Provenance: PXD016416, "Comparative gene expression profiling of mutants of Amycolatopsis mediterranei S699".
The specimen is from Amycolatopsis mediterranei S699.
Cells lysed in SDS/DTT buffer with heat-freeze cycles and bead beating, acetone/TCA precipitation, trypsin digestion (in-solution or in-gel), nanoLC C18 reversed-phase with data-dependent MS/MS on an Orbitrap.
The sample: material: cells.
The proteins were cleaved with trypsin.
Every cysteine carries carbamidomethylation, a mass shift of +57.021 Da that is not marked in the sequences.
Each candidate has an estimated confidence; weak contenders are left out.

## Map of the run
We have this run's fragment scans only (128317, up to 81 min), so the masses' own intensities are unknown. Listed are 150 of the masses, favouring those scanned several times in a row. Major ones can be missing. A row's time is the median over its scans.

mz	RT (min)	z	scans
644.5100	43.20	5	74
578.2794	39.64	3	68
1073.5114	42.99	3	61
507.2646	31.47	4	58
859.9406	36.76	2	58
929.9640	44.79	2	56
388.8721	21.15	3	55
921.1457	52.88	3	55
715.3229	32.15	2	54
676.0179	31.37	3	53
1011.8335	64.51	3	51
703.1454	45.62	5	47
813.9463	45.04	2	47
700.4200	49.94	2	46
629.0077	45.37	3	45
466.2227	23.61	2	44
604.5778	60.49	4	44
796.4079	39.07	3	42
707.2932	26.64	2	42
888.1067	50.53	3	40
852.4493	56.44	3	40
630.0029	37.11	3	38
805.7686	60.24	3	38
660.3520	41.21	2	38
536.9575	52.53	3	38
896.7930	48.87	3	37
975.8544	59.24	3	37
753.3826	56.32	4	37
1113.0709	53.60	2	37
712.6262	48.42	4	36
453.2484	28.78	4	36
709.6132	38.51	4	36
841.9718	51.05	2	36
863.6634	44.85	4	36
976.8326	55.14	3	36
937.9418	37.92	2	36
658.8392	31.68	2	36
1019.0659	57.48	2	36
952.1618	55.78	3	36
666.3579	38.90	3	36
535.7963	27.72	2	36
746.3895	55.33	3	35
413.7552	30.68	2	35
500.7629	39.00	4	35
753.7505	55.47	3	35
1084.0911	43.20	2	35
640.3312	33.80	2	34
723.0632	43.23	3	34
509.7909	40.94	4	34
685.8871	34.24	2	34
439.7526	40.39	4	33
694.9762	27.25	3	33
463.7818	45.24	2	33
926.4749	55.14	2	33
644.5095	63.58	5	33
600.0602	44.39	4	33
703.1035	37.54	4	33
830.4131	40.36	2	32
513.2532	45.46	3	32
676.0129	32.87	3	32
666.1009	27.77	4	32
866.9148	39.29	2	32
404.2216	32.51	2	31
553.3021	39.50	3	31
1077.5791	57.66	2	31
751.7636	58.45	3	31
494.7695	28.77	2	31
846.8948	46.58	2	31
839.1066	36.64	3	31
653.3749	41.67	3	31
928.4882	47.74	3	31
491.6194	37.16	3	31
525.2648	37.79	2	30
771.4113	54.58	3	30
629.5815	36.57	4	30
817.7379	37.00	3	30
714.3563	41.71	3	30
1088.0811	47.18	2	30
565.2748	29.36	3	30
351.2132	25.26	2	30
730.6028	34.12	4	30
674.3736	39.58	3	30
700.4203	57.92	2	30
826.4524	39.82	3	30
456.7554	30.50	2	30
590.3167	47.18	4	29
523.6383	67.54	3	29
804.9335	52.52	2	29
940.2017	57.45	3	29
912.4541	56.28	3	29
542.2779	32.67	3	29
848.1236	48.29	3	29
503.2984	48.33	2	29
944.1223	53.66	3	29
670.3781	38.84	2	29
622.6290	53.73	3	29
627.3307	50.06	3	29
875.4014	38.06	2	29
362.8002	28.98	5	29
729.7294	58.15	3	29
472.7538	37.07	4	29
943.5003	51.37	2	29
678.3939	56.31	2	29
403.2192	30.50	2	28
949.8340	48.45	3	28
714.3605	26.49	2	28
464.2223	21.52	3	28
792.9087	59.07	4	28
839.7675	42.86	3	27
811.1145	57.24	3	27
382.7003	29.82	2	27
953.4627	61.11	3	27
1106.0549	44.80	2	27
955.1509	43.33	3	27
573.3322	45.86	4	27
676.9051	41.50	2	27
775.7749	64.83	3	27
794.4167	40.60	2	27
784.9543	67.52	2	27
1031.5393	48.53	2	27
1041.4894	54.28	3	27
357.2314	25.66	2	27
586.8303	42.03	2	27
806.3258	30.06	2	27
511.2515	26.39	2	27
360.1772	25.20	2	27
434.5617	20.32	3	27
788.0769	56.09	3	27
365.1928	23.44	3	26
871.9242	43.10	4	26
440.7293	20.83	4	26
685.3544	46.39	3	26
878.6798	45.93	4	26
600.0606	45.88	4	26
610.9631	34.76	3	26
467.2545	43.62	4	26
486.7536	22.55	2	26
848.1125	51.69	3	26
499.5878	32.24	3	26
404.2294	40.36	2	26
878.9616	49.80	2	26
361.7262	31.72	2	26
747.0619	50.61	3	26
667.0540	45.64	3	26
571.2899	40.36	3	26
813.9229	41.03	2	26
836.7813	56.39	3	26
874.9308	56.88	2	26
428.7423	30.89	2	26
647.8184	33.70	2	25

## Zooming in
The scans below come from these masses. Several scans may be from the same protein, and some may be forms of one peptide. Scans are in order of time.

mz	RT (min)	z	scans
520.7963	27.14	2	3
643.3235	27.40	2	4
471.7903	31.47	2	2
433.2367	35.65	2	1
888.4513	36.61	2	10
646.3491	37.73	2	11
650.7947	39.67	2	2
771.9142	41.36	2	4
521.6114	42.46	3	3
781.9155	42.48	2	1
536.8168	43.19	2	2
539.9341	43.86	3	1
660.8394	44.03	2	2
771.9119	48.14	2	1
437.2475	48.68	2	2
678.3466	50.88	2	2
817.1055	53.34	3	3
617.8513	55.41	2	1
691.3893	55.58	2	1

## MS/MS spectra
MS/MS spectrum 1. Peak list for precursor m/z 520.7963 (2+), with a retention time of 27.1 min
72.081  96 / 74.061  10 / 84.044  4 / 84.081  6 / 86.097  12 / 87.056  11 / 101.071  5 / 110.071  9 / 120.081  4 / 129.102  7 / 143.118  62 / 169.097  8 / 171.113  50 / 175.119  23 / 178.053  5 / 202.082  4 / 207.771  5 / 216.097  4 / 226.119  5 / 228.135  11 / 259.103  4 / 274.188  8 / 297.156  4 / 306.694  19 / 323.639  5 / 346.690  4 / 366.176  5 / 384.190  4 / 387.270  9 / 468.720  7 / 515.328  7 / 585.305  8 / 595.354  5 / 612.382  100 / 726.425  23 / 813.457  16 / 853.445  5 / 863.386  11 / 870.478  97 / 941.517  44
Ranking:
1. VAGSNPQLVR: 0.99
Identified fragments: y1 = 175.119; y2 = 274.188; y3 = 387.270; y4 = 515.328; y5 = 612.382; y5(2+) = 306.694; y6 = 726.425; y7 = 813.457; y8 = 870.478; y9 = 941.517; b2 = 171.113; b3 = 228.135; y5-17 = 595.354; y8-17 = 853.445; b4-18 = 297.156; a2 = 143.118; SN internal = 202.082; AGS internal = 216.097; PQ internal = 226.119; GSN internal = 259.103; Imm-V = 72.081; Imm-Q-17 = 84.044; Imm-L/I = 86.097; Imm-N = 87.056; Imm-Q = 101.071

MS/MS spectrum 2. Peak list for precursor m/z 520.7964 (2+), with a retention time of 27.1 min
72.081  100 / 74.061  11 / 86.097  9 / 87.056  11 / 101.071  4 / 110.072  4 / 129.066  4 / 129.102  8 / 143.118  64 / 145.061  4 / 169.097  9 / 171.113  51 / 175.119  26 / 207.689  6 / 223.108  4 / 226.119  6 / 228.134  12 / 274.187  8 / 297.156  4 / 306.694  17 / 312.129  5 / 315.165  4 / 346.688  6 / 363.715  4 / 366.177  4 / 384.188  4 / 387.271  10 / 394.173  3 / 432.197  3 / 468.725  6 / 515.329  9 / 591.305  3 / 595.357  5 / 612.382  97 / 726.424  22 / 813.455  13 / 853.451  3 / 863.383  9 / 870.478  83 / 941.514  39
The same precursor as scan 1 and at about the same time. The peaks in common include scan 1's y3, y4, y5, y5(2+), y6, y7, y8 and y9.
Ranking:
1. VAGSNPQLVR: 0.99
Identified fragments: y1 = 175.119; y2 = 274.187; y3 = 387.271; y4 = 515.329; y5 = 612.382; y5(2+) = 306.694; y6 = 726.424; y6(2+) = 363.715; y7 = 813.455; y8 = 870.478; y9 = 941.514; b2 = 171.113; b3 = 228.134; b4 = 315.165; y5-17 = 595.357; y8-17 = 853.451; b4-18 = 297.156; a2 = 143.118; AG internal = 129.066; GS internal = 145.061; PQ internal = 226.119; Imm-V = 72.081; Imm-L/I = 86.097; Imm-N = 87.056; Imm-Q = 101.071

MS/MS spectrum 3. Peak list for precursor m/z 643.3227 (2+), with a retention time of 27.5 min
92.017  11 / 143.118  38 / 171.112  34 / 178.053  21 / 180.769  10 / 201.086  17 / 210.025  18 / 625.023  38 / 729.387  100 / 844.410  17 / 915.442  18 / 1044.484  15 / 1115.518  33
Ranking:
1. AVAEADPEVTQR: 0.90
Identified fragments: y6 = 729.387; y7 = 844.410; y8 = 915.442; y9 = 1044.484; y10 = 1115.518; b2 = 171.112; a2 = 143.118; AE internal = 201.086

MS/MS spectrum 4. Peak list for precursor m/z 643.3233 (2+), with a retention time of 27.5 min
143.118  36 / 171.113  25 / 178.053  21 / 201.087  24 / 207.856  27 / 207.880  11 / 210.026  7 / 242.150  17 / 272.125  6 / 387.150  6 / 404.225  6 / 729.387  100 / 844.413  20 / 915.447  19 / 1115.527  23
Same precursor as scan 3 and at about the same time. Recurring here: that scan's b2, y6, y7, y8 and y10.
Ranking:
1. AVAEADPEVTQR: 0.99
Identified fragments: y3 = 404.225; y6 = 729.387; y7 = 844.413; y8 = 915.447; y10 = 1115.527; b2 = 171.113; b3 = 242.150; a2 = 143.118; AE internal = 201.087; AEA internal = 272.125; AEAD internal = 387.150

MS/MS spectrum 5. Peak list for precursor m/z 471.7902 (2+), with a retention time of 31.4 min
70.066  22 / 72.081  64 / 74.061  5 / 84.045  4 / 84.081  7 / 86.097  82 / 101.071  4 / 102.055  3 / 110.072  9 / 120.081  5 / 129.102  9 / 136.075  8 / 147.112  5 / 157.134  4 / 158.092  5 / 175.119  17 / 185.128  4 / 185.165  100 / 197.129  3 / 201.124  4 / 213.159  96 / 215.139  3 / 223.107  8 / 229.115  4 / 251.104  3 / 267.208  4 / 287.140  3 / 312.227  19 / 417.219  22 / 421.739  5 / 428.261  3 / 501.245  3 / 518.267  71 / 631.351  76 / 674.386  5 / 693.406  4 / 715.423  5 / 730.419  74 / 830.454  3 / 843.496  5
Ranking:
1. VLVITGQGR: 0.99
Identified fragments: y1 = 175.119; y4 = 417.219; y5 = 518.267; y6 = 631.351; y7 = 730.419; y8 = 843.496; b2 = 213.159; b3 = 312.227; y1-17 = 158.092; y5-17 = 501.245; a2 = 185.165; IT-18 internal = 197.129; IT internal = 215.139; Imm-V = 72.081; Imm-T = 74.061; Imm-Q-17 = 84.045; Imm-L/I = 86.097; Imm-Q = 101.071

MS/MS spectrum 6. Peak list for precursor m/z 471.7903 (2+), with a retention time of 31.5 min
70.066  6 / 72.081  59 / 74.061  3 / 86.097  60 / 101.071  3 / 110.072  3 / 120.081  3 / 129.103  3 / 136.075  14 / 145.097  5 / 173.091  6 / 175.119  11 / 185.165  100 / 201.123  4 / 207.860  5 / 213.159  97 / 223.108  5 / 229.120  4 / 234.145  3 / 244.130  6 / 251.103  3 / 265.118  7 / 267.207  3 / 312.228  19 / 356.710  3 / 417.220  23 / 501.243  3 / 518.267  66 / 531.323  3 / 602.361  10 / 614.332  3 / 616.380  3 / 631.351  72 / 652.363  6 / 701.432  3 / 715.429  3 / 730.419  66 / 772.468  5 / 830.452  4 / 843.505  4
Same precursor as scan 5 and at about the same time. Shared peaks include that scan's b2, b3, y1, y4, y5, y6, y7 and y8.
Ranking:
1. VLVITGQGR: 0.99
Identified fragments: y1 = 175.119; y4 = 417.220; y5 = 518.267; y6 = 631.351; y7 = 730.419; y8 = 843.505; b2 = 213.159; b3 = 312.228; y5-17 = 501.243; y7-18(2+) = 356.710; a2 = 185.165; Imm-V = 72.081; Imm-T = 74.061; Imm-L/I = 86.097; Imm-Q = 101.071

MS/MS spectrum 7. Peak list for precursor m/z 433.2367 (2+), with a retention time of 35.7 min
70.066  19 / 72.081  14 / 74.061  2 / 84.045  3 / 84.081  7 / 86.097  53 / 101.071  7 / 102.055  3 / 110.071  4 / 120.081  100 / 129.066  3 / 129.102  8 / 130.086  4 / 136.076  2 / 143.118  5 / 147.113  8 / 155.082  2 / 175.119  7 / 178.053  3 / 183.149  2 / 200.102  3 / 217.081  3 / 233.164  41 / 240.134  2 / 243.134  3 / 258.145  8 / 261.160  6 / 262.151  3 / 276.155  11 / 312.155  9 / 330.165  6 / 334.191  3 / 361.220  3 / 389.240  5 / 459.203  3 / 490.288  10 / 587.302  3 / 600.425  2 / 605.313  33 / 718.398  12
Ranking:
1. FLDTLEK: 0.99
Identified fragments: y1 = 147.113; y2 = 276.155; y3 = 389.240; y4 = 490.288; y5 = 605.313; y6 = 718.398; b2 = 261.160; y1-18 = 129.102; y1-17 = 130.086; y2-18 = 258.145; y5-18 = 587.302; a2 = 233.164; DT internal = 217.081; LE internal = 243.134; LDT-18 internal = 312.155; LDT internal = 330.165; Imm-T = 74.061; Imm-E-18 = 84.045; Imm-K-17 = 84.081; Imm-L/I = 86.097; Imm-E = 102.055; Imm-F = 120.081

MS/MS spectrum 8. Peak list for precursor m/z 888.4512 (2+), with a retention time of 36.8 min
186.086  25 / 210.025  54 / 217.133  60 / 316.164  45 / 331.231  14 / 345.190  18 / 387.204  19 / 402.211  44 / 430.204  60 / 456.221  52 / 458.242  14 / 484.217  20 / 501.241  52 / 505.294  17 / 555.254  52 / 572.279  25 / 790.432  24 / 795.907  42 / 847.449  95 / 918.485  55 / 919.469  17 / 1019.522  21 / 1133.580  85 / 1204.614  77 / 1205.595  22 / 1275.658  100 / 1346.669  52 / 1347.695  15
Ranking:
1. MGVVNAWEDPAFAAAVK: 0.60
Identified fragments: y11 = 1204.614; y12 = 1275.658; b4 = 387.204; b5 = 501.241; b6 = 572.279; b5-17 = 484.217; b6-17 = 555.254; PAF internal = 316.164

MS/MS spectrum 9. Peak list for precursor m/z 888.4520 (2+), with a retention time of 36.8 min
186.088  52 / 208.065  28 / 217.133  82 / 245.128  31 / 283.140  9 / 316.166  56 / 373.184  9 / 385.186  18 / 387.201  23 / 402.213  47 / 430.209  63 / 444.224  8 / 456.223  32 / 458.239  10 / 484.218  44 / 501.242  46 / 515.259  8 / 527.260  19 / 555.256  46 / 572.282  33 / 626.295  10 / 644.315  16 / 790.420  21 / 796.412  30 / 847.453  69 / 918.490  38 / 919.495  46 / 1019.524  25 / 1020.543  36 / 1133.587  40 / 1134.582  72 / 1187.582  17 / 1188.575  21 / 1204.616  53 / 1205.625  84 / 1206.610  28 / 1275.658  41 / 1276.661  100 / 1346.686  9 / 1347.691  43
Ranking:
1. MGVVNAWEDPAFAAAVK: 0.60
Identified fragments: y11 = 1204.616; y12 = 1275.658; b4 = 387.201; b5 = 501.242; b6 = 572.282; y11-17 = 1187.582; b5-17 = 484.218; b6-17 = 555.256; PAF internal = 316.166; PAFAA internal = 458.239; y11-17 M+1 = 1188.575

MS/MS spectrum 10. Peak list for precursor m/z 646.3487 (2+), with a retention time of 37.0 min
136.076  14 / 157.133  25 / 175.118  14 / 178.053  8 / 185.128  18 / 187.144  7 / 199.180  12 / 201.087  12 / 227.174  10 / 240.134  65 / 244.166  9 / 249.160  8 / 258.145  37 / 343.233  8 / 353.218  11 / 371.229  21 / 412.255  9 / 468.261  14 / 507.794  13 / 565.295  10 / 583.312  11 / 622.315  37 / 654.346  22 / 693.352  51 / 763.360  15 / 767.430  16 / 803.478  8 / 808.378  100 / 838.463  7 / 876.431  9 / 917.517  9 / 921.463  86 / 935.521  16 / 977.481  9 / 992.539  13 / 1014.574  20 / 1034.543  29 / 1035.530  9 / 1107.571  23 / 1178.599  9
Ranking:
1. LADGPALAYATTK: 0.99
Identified fragments: y5 = 583.312; y6 = 654.346; y7 = 767.430; y8 = 838.463; y9 = 935.521; y9(2+) = 468.261; y10 = 992.539; y11 = 1107.571; y12 = 1178.599; b2 = 185.128; y5-18 = 565.295; y9-18 = 917.517; a2 = 157.133; PALA internal = 353.218; Imm-Y = 136.076
Probably mixed in: GSILLDAGTTTSR/2 at m/z 646.35, with y1 = 175.118; b3 = 258.145; b4 = 371.229; y6 = 622.315; y7 = 693.352; y8 = 808.378; y9 = 921.463; y10 = 1034.543

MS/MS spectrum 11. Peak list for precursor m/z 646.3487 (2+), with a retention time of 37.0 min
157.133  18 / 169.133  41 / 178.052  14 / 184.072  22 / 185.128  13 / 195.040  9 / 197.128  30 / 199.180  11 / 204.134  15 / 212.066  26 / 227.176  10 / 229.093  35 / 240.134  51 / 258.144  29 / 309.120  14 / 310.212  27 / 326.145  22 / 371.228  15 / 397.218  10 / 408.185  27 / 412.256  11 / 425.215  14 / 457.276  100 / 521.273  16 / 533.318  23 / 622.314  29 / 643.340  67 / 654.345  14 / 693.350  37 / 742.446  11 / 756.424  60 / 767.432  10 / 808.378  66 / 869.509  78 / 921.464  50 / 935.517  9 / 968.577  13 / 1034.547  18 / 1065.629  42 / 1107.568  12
Ranking:
1. GSILLDAGTTTSR: 0.90
Identified fragments: y6 = 622.314; y7 = 693.350; y8 = 808.378; y9 = 921.464; y10 = 1034.547; b3 = 258.144; b4 = 371.228; b3-18 = 240.134

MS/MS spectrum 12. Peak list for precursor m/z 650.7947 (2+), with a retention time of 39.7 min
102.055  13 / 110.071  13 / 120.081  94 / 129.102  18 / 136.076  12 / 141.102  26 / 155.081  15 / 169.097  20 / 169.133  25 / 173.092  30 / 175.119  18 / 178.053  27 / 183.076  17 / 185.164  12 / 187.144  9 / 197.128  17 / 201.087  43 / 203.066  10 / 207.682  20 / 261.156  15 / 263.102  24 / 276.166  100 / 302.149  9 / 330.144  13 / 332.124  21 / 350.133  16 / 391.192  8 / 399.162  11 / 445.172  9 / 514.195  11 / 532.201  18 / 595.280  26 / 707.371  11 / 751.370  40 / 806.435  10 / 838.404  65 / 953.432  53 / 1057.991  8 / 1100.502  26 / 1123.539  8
Ranking:
1. EAFDSVGGFDTR: 0.99
Identified fragments: y1 = 175.119; y2 = 276.166; y3 = 391.192; y5 = 595.280; y7 = 751.370; y8 = 838.404; y9 = 953.432; y10 = 1100.502; b2 = 201.087; b2-18 = 183.076; b3-18 = 330.144; b4-18 = 445.172; b5-18 = 532.201; a1 = 102.055; a2 = 173.092; DS internal = 203.066; FD internal = 263.102; FDS-18 internal = 332.124; FDS internal = 350.133; Imm-F = 120.081

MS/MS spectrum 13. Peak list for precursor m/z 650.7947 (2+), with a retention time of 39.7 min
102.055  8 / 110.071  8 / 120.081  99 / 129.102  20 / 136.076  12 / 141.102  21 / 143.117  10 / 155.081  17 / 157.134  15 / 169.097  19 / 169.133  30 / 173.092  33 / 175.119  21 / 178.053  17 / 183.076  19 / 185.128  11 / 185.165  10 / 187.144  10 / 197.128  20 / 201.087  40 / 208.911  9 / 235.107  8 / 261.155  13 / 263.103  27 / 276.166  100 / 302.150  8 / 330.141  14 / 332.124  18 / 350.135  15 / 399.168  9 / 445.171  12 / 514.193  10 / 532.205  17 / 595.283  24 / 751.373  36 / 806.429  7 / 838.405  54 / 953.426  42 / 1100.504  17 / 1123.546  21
The same precursor as scan 12 and at about the same time. The peaks in common include that scan's b2, y1, y2, y5, y7, y8, y9 and y10.
Ranking:
1. EAFDSVGGFDTR: 0.99
Identified fragments: y1 = 175.119; y2 = 276.166; y5 = 595.283; y7 = 751.373; y8 = 838.405; y9 = 953.426; y10 = 1100.504; b2 = 201.087; b2-18 = 183.076; b3-18 = 330.141; b4-18 = 445.171; b5-18 = 532.205; a1 = 102.055; a2 = 173.092; FD-28 internal = 235.107; FD internal = 263.103; FDS-18 internal = 332.124; FDS internal = 350.135; Imm-F = 120.081

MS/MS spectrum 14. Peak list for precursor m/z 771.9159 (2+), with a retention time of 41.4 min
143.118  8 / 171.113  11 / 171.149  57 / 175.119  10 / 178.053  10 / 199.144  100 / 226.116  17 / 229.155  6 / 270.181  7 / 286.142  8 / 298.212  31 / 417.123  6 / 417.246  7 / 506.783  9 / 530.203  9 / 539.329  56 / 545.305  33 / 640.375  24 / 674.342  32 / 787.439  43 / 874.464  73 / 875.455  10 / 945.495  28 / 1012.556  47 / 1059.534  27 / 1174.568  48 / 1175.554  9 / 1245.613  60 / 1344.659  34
Ranking:
1. VVVADNASLEGALER: 0.90
Identified fragments: y1 = 175.119; y3 = 417.246; y5 = 545.305; y6 = 674.342; y7 = 787.439; y8 = 874.464; y9 = 945.495; y10 = 1059.534; y11 = 1174.568; y12 = 1245.613; b2 = 199.144; b3 = 298.212; a2 = 171.149; VA-28 internal = 143.118; VA internal = 171.113; VVA internal = 270.181; VAD internal = 286.142

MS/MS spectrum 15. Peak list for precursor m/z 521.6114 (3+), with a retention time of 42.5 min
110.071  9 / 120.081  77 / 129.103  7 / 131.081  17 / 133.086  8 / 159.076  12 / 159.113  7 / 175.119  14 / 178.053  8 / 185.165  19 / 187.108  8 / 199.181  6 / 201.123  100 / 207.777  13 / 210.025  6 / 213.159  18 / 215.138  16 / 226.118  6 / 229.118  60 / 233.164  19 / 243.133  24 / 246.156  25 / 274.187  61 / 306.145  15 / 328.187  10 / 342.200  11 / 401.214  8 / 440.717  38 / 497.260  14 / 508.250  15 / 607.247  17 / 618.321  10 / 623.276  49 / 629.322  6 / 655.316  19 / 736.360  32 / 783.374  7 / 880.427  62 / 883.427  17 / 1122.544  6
Ranking:
1. DLVLELPQHEDVR: 0.99
Identified fragments: y1 = 175.119; y2 = 274.187; y5 = 655.316; y6 = 783.374; y7 = 880.427; y7(2+) = 440.717; y8(2+) = 497.260; y9 = 1122.544; y10(2+) = 618.321; b2 = 229.118; b3 = 328.187; a2 = 201.123; LV-28 internal = 185.165; LV internal = 213.159; LE-28 internal = 215.138; PQ internal = 226.118; LE internal = 243.133; VLE internal = 342.200; PQHED internal = 607.247; Imm-H = 110.071
Probably mixed in: SAFIDFDAR/2 at m/z 521.25, with b2 = 159.076; y2 = 246.156; b3 = 306.145; y4 = 508.250; y5 = 623.276; y6 = 736.360; y7 = 883.427

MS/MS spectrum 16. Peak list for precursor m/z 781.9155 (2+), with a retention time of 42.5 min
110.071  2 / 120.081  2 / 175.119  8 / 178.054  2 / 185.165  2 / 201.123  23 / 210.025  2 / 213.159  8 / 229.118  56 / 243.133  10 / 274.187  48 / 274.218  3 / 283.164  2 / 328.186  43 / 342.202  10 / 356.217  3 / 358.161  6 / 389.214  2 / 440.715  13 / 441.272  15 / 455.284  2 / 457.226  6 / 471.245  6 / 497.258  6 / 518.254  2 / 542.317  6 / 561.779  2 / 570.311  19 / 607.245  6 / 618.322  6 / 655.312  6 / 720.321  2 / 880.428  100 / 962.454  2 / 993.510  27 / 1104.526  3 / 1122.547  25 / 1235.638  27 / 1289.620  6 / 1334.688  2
Same neutral mass as scan 15, in a different charge state and at about the same time. The peaks in common include that scan's y1, y2, y5, y7, y7(2+), y8(2+), y9 and y10(2+).
Ranking:
1. DLVLELPQHEDVR: 0.99
Identified fragments: y1 = 175.119; y2 = 274.187; y3 = 389.214; y4 = 518.254; y5 = 655.312; y7 = 880.428; y7(2+) = 440.715; y8 = 993.510; y8(2+) = 497.258; y9 = 1122.547; y9(2+) = 561.779; y10 = 1235.638; y10(2+) = 618.322; y11 = 1334.688; b2 = 229.118; b3 = 328.186; b4 = 441.272; b5 = 570.311; b11 = 1289.620; y9-18 = 1104.526; a2 = 201.123; a5 = 542.317; LV-28 internal = 185.165; LV internal = 213.159; LE internal = 243.133; VLE internal = 342.202; LEL internal = 356.217; LVLE internal = 455.284; PQHED internal = 607.245; Imm-H = 110.071

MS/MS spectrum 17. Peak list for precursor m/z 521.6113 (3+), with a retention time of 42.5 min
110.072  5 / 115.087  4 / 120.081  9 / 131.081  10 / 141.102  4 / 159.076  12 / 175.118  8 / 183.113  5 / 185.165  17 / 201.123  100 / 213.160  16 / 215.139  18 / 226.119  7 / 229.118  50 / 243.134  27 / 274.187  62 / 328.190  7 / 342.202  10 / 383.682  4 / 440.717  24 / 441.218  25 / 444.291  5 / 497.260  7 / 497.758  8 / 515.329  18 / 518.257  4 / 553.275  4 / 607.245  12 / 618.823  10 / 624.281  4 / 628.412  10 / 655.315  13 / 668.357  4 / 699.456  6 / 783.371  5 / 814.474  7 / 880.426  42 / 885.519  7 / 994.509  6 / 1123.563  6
Same precursor as scan 15 and at about the same time. Shared peaks include that scan's b3, y1, y2, y5, y6, y7, y7(2+) and y8(2+).
Ranking:
1. DLVLELPQHEDVR: 0.99
Identified fragments: y1 = 175.118; y2 = 274.187; y4 = 518.257; y5 = 655.315; y6 = 783.371; y7 = 880.426; y7(2+) = 440.717; y8(2+) = 497.260; b2 = 229.118; b3 = 328.190; a2 = 201.123; LV-28 internal = 185.165; LV internal = 213.160; LE-28 internal = 215.139; PQ internal = 226.119; LE internal = 243.134; VLE internal = 342.202; PQHED internal = 607.245; Imm-H = 110.072; y7(2+) M+1 = 441.218; y8(2+) M+1 = 497.758

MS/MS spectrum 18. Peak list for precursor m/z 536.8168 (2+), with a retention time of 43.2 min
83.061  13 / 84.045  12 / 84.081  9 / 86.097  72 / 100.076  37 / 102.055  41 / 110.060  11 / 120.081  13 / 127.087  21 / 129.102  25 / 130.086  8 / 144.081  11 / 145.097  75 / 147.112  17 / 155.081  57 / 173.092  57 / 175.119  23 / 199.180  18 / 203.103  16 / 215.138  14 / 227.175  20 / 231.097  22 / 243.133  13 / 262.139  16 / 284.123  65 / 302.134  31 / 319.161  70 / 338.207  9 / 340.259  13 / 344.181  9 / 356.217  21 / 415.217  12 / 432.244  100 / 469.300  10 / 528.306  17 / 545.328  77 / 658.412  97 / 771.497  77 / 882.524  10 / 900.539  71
Ranking:
1. ATELLILGDK: 0.99
Identified fragments: y1 = 147.112; y2 = 262.139; y3 = 319.161; y4 = 432.244; y5 = 545.328; y6 = 658.412; y7 = 771.497; y8 = 900.539; b2 = 173.092; b3 = 302.134; b4 = 415.217; b5 = 528.306; y1-18 = 129.102; y1-17 = 130.086; y8-18 = 882.524; b2-18 = 155.081; b3-18 = 284.123; a2 = 145.097; LL-28 internal = 199.180; TE-28 internal = 203.103; EL-28 internal = 215.138; LL internal = 227.175; TE internal = 231.097; EL internal = 243.133; ELL-18 internal = 338.207; LLI internal = 340.259; TEL internal = 344.181; ELL internal = 356.217; ELLI internal = 469.300; Imm-E-18 = 84.045; Imm-K-17 = 84.081; Imm-L/I = 86.097; Imm-E = 102.055

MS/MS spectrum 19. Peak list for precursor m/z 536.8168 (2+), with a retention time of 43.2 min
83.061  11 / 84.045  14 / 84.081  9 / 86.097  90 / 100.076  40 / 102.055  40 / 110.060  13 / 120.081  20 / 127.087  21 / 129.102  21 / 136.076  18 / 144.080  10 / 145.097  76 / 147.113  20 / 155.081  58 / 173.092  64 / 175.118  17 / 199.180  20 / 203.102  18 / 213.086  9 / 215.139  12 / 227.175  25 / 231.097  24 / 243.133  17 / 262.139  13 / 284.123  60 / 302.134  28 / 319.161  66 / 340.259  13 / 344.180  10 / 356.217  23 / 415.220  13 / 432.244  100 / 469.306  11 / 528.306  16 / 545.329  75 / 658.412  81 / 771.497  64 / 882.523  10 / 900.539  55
The same precursor as scan 18 and at about the same time. Recurring here: that scan's y1, y2, y3, y4, y5, y6, y7 and y8.
Ranking:
1. ATELLILGDK: 0.99
Identified fragments: y1 = 147.113; y2 = 262.139; y3 = 319.161; y4 = 432.244; y5 = 545.329; y6 = 658.412; y7 = 771.497; y8 = 900.539; b2 = 173.092; b3 = 302.134; b4 = 415.220; b5 = 528.306; y1-18 = 129.102; y8-18 = 882.523; b2-18 = 155.081; b3-18 = 284.123; a2 = 145.097; LL-28 internal = 199.180; TE-28 internal = 203.102; TE-18 internal = 213.086; EL-28 internal = 215.139; LL internal = 227.175; TE internal = 231.097; EL internal = 243.133; LLI internal = 340.259; TEL internal = 344.180; ELL internal = 356.217; Imm-E-18 = 84.045; Imm-K-17 = 84.081; Imm-L/I = 86.097; Imm-E = 102.055

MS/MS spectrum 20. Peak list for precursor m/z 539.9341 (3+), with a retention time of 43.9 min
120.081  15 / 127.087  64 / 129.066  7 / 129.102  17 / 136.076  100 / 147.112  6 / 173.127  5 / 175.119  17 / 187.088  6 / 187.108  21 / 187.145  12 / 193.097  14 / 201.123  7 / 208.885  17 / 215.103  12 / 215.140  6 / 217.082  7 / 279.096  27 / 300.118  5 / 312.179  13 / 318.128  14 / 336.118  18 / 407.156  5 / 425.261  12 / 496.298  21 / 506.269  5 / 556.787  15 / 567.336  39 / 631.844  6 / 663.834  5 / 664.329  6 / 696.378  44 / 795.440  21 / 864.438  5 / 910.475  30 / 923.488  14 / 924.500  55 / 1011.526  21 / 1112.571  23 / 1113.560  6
Ranking:
1. AGYDVTTDVEAALHR: 0.99
Identified fragments: y1 = 175.119; y2 = 312.179; y3 = 425.261; y4 = 496.298; y5 = 567.336; y6 = 696.378; y7 = 795.440; y8 = 910.475; y9 = 1011.526; y9(2+) = 506.269; y10 = 1112.571; y10(2+) = 556.787; y12(2+) = 663.834; b2 = 129.066; b4 = 407.156; VT-28 internal = 173.127; DV-28 internal = 187.108; VT internal = 201.123; DV internal = 215.103; TD internal = 217.082; YD internal = 279.096; TTD-18 internal = 300.118; TTD internal = 318.128; GYD internal = 336.118; Imm-Y = 136.076

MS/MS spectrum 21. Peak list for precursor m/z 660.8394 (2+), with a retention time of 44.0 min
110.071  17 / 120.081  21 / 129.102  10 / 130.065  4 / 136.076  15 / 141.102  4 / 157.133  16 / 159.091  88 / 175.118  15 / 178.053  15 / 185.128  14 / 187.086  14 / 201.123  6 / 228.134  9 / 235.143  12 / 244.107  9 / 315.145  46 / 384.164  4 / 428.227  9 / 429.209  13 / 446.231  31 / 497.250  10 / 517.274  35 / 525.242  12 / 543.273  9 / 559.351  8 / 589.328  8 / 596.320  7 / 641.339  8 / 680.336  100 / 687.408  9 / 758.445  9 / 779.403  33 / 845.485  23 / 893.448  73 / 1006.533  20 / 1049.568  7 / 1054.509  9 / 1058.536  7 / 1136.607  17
Ranking:
1. AGWLNVYAPSSR: 0.99
Identified fragments: y1 = 175.118; y4 = 446.231; y5 = 517.274; y6 = 680.336; y7 = 779.403; y8 = 893.448; y9 = 1006.533; b3 = 315.145; b4 = 428.227; b6 = 641.339; y4-17 = 429.209; b5-17 = 525.242; LN internal = 228.134; GW internal = 244.107; Imm-Y = 136.076; Imm-W = 159.091
Probably mixed in: IASGFSAQLSALR/2 at m/z 660.87, with b2 = 185.128; y5 = 559.351; y6 = 687.408; y7 = 758.445; y8 = 845.485; y10 = 1049.568; y11 = 1136.607

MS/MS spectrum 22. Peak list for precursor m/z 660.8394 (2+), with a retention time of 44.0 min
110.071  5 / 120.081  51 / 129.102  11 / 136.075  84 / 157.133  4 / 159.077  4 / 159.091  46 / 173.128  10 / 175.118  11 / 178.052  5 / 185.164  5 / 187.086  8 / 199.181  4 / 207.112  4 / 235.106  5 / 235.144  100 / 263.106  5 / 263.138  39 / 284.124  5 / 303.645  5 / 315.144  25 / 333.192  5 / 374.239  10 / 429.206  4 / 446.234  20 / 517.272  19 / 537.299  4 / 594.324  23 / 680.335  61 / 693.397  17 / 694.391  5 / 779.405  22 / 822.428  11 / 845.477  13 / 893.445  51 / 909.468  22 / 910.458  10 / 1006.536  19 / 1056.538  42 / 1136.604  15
The same precursor as scan 21 and at about the same time. Recurring here: scan 21's b3, y1, y4, y5, y6, y7, y8 and y9.
Ranking:
1. AGWLNVYAPSSR: 0.99
Identified fragments: y1 = 175.118; y4 = 446.234; y5 = 517.272; y6 = 680.335; y7 = 779.405; y8 = 893.445; y9 = 1006.536; b3 = 315.144; y4-17 = 429.206; YA-28 internal = 207.112; YA internal = 235.106; Imm-Y = 136.075; Imm-W = 159.091
Probably mixed in: YVFSEVGYNLK/2 at m/z 659.84, with b2 = 263.138; y3 = 374.239; y4 = 537.299; y5 = 594.324; y7 = 822.428; y8 = 909.468; y9 = 1056.538

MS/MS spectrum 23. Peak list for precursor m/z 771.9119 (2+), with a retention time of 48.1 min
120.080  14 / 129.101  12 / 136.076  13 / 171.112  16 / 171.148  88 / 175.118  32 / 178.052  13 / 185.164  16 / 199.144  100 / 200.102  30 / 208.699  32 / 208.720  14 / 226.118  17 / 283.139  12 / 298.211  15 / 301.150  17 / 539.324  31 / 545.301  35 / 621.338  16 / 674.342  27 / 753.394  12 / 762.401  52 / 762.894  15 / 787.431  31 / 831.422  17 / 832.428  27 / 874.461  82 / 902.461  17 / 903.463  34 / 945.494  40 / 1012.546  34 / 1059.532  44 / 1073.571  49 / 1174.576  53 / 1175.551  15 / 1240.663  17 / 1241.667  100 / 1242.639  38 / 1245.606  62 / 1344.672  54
Same precursor as scan 14, but 7 min later. Recurring here: that scan's y5, y6, y7, y8, y9, y10, y11 and y12.
Ranking:
1. VVVADNASLEGALER: 0.99
Identified fragments: y1 = 175.118; y5 = 545.301; y6 = 674.342; y7 = 787.431; y8 = 874.461; y9 = 945.494; y10 = 1059.532; y11 = 1174.576; y12 = 1245.606; y13 = 1344.672; b2 = 199.144; b3 = 298.211; a2 = 171.148; precursor-18(2+) = 762.894; VA internal = 171.112

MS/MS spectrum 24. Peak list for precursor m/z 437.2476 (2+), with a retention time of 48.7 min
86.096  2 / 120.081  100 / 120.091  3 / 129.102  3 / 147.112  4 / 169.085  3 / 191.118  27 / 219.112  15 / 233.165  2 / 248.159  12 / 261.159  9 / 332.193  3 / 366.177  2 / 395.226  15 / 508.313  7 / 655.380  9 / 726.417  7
Ranking:
1. FAFLFTK: 0.99
Identified fragments: y1 = 147.112; y2 = 248.159; y3 = 395.226; y4 = 508.313; y5 = 655.380; y6 = 726.417; b2 = 219.112; b3 = 366.177; y1-18 = 129.102; a2 = 191.118; FL-28 internal = 233.165; FL internal = 261.159; Imm-L/I = 86.096; Imm-F = 120.081

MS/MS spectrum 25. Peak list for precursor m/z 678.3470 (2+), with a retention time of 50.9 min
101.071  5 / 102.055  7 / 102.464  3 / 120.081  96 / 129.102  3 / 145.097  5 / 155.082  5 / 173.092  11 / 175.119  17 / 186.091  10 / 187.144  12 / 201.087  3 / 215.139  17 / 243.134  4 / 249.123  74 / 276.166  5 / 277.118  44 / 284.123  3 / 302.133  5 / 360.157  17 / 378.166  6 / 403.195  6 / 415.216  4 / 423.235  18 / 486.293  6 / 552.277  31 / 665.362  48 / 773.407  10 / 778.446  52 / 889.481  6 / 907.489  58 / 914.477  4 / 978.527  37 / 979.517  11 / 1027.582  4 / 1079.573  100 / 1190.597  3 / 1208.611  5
Ranking:
1. FETAELLEFTR: 0.99
Identified fragments: y1 = 175.119; y2 = 276.166; y3 = 423.235; y4 = 552.277; y5 = 665.362; y6 = 778.446; y7 = 907.489; y8 = 978.527; y9 = 1079.573; y10 = 1208.611; b2 = 277.118; b3 = 378.166; y7-18 = 889.481; y10-18 = 1190.597; b3-18 = 360.157; a2 = 249.123; TA-28 internal = 145.097; TA-18 internal = 155.082; TA internal = 173.092; AE internal = 201.087; EL-28 internal = 215.139; EL internal = 243.134; ETA-18 internal = 284.123; ETA internal = 302.133; TAEL internal = 415.216; Imm-E = 102.055; Imm-F = 120.081

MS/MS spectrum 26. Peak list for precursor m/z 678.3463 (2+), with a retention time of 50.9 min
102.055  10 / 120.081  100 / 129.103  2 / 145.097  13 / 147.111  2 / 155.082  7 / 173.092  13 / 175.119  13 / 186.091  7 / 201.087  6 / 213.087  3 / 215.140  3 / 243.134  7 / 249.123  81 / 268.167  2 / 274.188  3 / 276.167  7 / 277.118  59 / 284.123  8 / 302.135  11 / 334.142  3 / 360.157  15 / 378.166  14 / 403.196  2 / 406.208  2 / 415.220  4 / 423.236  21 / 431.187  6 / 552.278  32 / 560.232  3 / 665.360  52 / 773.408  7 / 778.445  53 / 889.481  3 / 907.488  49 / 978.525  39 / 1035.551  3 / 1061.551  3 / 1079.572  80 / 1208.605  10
The same precursor as scan 25 and at about the same time. Shared peaks include scan 25's y3, y4, y5, y6, y7, y8, y9 and y10.
Ranking:
1. FETAELLEFTR: 0.99
Identified fragments: y1 = 175.119; y2 = 276.167; y3 = 423.236; y4 = 552.278; y5 = 665.360; y6 = 778.445; y7 = 907.488; y8 = 978.525; y9 = 1079.572; y10 = 1208.605; b2 = 277.118; b3 = 378.166; y3-17 = 406.208; y7-18 = 889.481; b3-18 = 360.157; b4-18 = 431.187; b5-18 = 560.232; a2 = 249.123; TA-28 internal = 145.097; TA-18 internal = 155.082; TA internal = 173.092; AE internal = 201.087; EL-28 internal = 215.140; EL internal = 243.134; ETA-18 internal = 284.123; ETA internal = 302.135; TAEL internal = 415.220; Imm-E = 102.055; Imm-F = 120.081

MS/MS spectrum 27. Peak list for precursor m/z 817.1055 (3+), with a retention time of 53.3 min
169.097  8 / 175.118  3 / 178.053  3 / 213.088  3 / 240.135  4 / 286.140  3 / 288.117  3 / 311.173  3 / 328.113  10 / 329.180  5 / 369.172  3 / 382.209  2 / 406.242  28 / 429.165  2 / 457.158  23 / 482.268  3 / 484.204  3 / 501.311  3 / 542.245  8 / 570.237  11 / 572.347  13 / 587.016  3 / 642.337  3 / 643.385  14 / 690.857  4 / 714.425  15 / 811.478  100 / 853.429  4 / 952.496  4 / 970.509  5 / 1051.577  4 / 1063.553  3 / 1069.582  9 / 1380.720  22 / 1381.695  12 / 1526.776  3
Ranking:
1. ASEIGLATQVVPDDELPAAAAALAR: 0.90
Identified fragments: y1 = 175.118; y5 = 501.311; y6 = 572.347; y7 = 643.385; y8 = 714.425; y9 = 811.478; y9(2+) = 406.242; y14 = 1380.720; y14(2+) = 690.857; b3 = 288.117; b7 = 642.337; b10 = 970.509; b11 = 1069.582; b9-18 = 853.429; b10-18 = 952.496; b11-18 = 1051.577; PA internal = 169.097; PD internal = 213.088; PAA internal = 240.135; PDD internal = 328.113; TQV internal = 329.180; PAAAA internal = 382.209; PDDEL internal = 570.237

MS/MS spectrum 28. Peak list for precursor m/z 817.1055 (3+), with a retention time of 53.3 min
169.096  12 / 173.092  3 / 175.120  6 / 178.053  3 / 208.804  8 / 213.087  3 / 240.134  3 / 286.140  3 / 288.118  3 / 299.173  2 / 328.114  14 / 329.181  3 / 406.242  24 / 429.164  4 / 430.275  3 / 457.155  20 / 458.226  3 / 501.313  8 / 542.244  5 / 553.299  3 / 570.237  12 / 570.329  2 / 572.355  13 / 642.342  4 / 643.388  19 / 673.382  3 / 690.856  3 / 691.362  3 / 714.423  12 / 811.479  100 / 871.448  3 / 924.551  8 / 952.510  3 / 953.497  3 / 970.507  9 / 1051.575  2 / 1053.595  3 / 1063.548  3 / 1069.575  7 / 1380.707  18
Same precursor as scan 27 and at about the same time. Recurring here: scan 27's y5, y6, y7, y8, y9, y9(2+), y14 and y14(2+).
Ranking:
1. ASEIGLATQVVPDDELPAAAAALAR: 0.99
Identified fragments: y1 = 175.120; y4 = 430.275; y5 = 501.313; y6 = 572.355; y7 = 643.388; y8 = 714.423; y9 = 811.479; y9(2+) = 406.242; y10 = 924.551; y11 = 1053.595; y14 = 1380.707; y14(2+) = 690.856; b3 = 288.118; b5 = 458.226; b7 = 642.342; b9 = 871.448; b10 = 970.507; b11 = 1069.575; b6-18 = 553.299; b10-18 = 952.510; b10-17 = 953.497; b11-18 = 1051.575; PA internal = 169.096; AT internal = 173.092; PD internal = 213.087; PAA internal = 240.134; PDD internal = 328.114; TQV internal = 329.181; PDDE internal = 457.155; PDDEL internal = 570.237; y14(2+) M+1 = 691.362

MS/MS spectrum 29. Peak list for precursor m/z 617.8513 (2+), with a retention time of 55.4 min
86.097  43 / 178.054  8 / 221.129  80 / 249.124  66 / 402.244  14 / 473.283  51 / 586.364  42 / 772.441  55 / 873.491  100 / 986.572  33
Ranking:
1. TFITWIAGIGR: 0.99
Identified fragments: y4 = 402.244; y5 = 473.283; y6 = 586.364; y7 = 772.441; y8 = 873.491; y9 = 986.572; b2 = 249.124; a2 = 221.129; Imm-L/I = 86.097

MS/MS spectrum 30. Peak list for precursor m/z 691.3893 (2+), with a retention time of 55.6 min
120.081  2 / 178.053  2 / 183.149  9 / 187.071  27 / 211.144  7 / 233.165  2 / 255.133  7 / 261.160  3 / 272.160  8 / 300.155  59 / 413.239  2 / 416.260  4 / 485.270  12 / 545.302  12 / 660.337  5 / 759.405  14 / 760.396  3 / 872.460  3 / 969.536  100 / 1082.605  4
Ranking:
1. DALLPIVDEALGR: 0.99
Identified fragments: y4 = 416.260; y5 = 545.302; y6 = 660.337; y7 = 759.405; y9 = 969.536; y9(2+) = 485.270; b2 = 187.071; b3 = 300.155; b4 = 413.239; a3 = 272.160; LP-28 internal = 183.149; LP internal = 211.144

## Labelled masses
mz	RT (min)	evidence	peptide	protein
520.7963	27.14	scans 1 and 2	VAGSNPQLVR	Prephenate dehydrogenase (A0A9R0NQK3)
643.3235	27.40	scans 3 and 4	AVAEADPEVTQR	DedA-like membrane protein (A0A9R0P7J4)
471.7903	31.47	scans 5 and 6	VLVITGQGR	Enoyl-CoA hydratase (A0A9R0UC32)
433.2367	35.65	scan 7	FLDTLEK	Glycosyl transferase (A0A9R0U6D8)
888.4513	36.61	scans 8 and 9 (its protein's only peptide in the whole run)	MGVVNAWEDPAFAAAVK (uncertain)	Isochorismatase hydrolase (A0A9R0P136), if the peptide is right (rests on one peptide)
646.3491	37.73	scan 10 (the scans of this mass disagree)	LADGPALAYATTK	Enoyl-CoA hydratase (A0A9R0UC32)
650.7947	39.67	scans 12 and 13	EAFDSVGGFDTR	Glycosyl transferase (A0A9R0U6D8)
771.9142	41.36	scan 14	VVVADNASLEGALER	Glycosyl transferase (A0A9R0U6D8)
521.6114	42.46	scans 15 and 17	DLVLELPQHEDVR	Enoyl-CoA hydratase (A0A9R0UC32)
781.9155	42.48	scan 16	DLVLELPQHEDVR	Enoyl-CoA hydratase (A0A9R0UC32)
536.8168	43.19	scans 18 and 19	ATELLILGDK	Enoyl-CoA hydratase (A0A9R0UC32)
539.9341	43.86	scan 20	AGYDVTTDVEAALHR	Prephenate dehydrogenase (A0A9R0NQK3)
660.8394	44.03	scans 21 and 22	AGWLNVYAPSSR	Glycosyl transferase (A0A9R0U6D8)
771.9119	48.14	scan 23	VVVADNASLEGALER	Glycosyl transferase (A0A9R0U6D8)
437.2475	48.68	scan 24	FAFLFTK	Enoyl-CoA hydratase (A0A9R0UC32)
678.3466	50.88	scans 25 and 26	FETAELLEFTR	Enoyl-CoA hydratase (A0A9R0UC32)
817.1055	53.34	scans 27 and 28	ASEIGLATQVVPDDELPAAAAALAR	Enoyl-CoA hydratase (A0A9R0UC32)
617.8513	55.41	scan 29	TFITWIAGIGR	DedA-like membrane protein (A0A9R0P7J4)
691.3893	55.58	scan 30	DALLPIVDEALGR	Prephenate dehydrogenase (A0A9R0NQK3)

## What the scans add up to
- Scans 1, 2, 20 and 30: 3 peptides of Prephenate dehydrogenase (RAM_01570, A0A9R0NQK3). These scans cover residues 38-52, 213-222 and 230-242 of its 317 residues.
- Scans 3, 4 and 29: 2 peptides of DedA-like membrane protein (RAM_46790, A0A9R0P7J4). These scans cover residues 140-150 and 216-227 of its 233 residues.
- Scans 5, 6, 10, 15, 16, 17, 18, 19, 24, 25, 26, 27 and 28: 7 peptides of Enoyl-CoA hydratase (RAM_35755, A0A9R0UC32). These scans cover residues 49-70, 88-98, 144-150, 173-182, 188-212 and 214-226 of its 275 residues.
- Scans 7, 12, 13, 14, 21, 22 and 23: 4 peptides of Glycosyl transferase (RAM_05160, A0A9R0U6D8). These scans cover residues 14-20, 28-42, 177-188 and 205-216 of its 273 residues.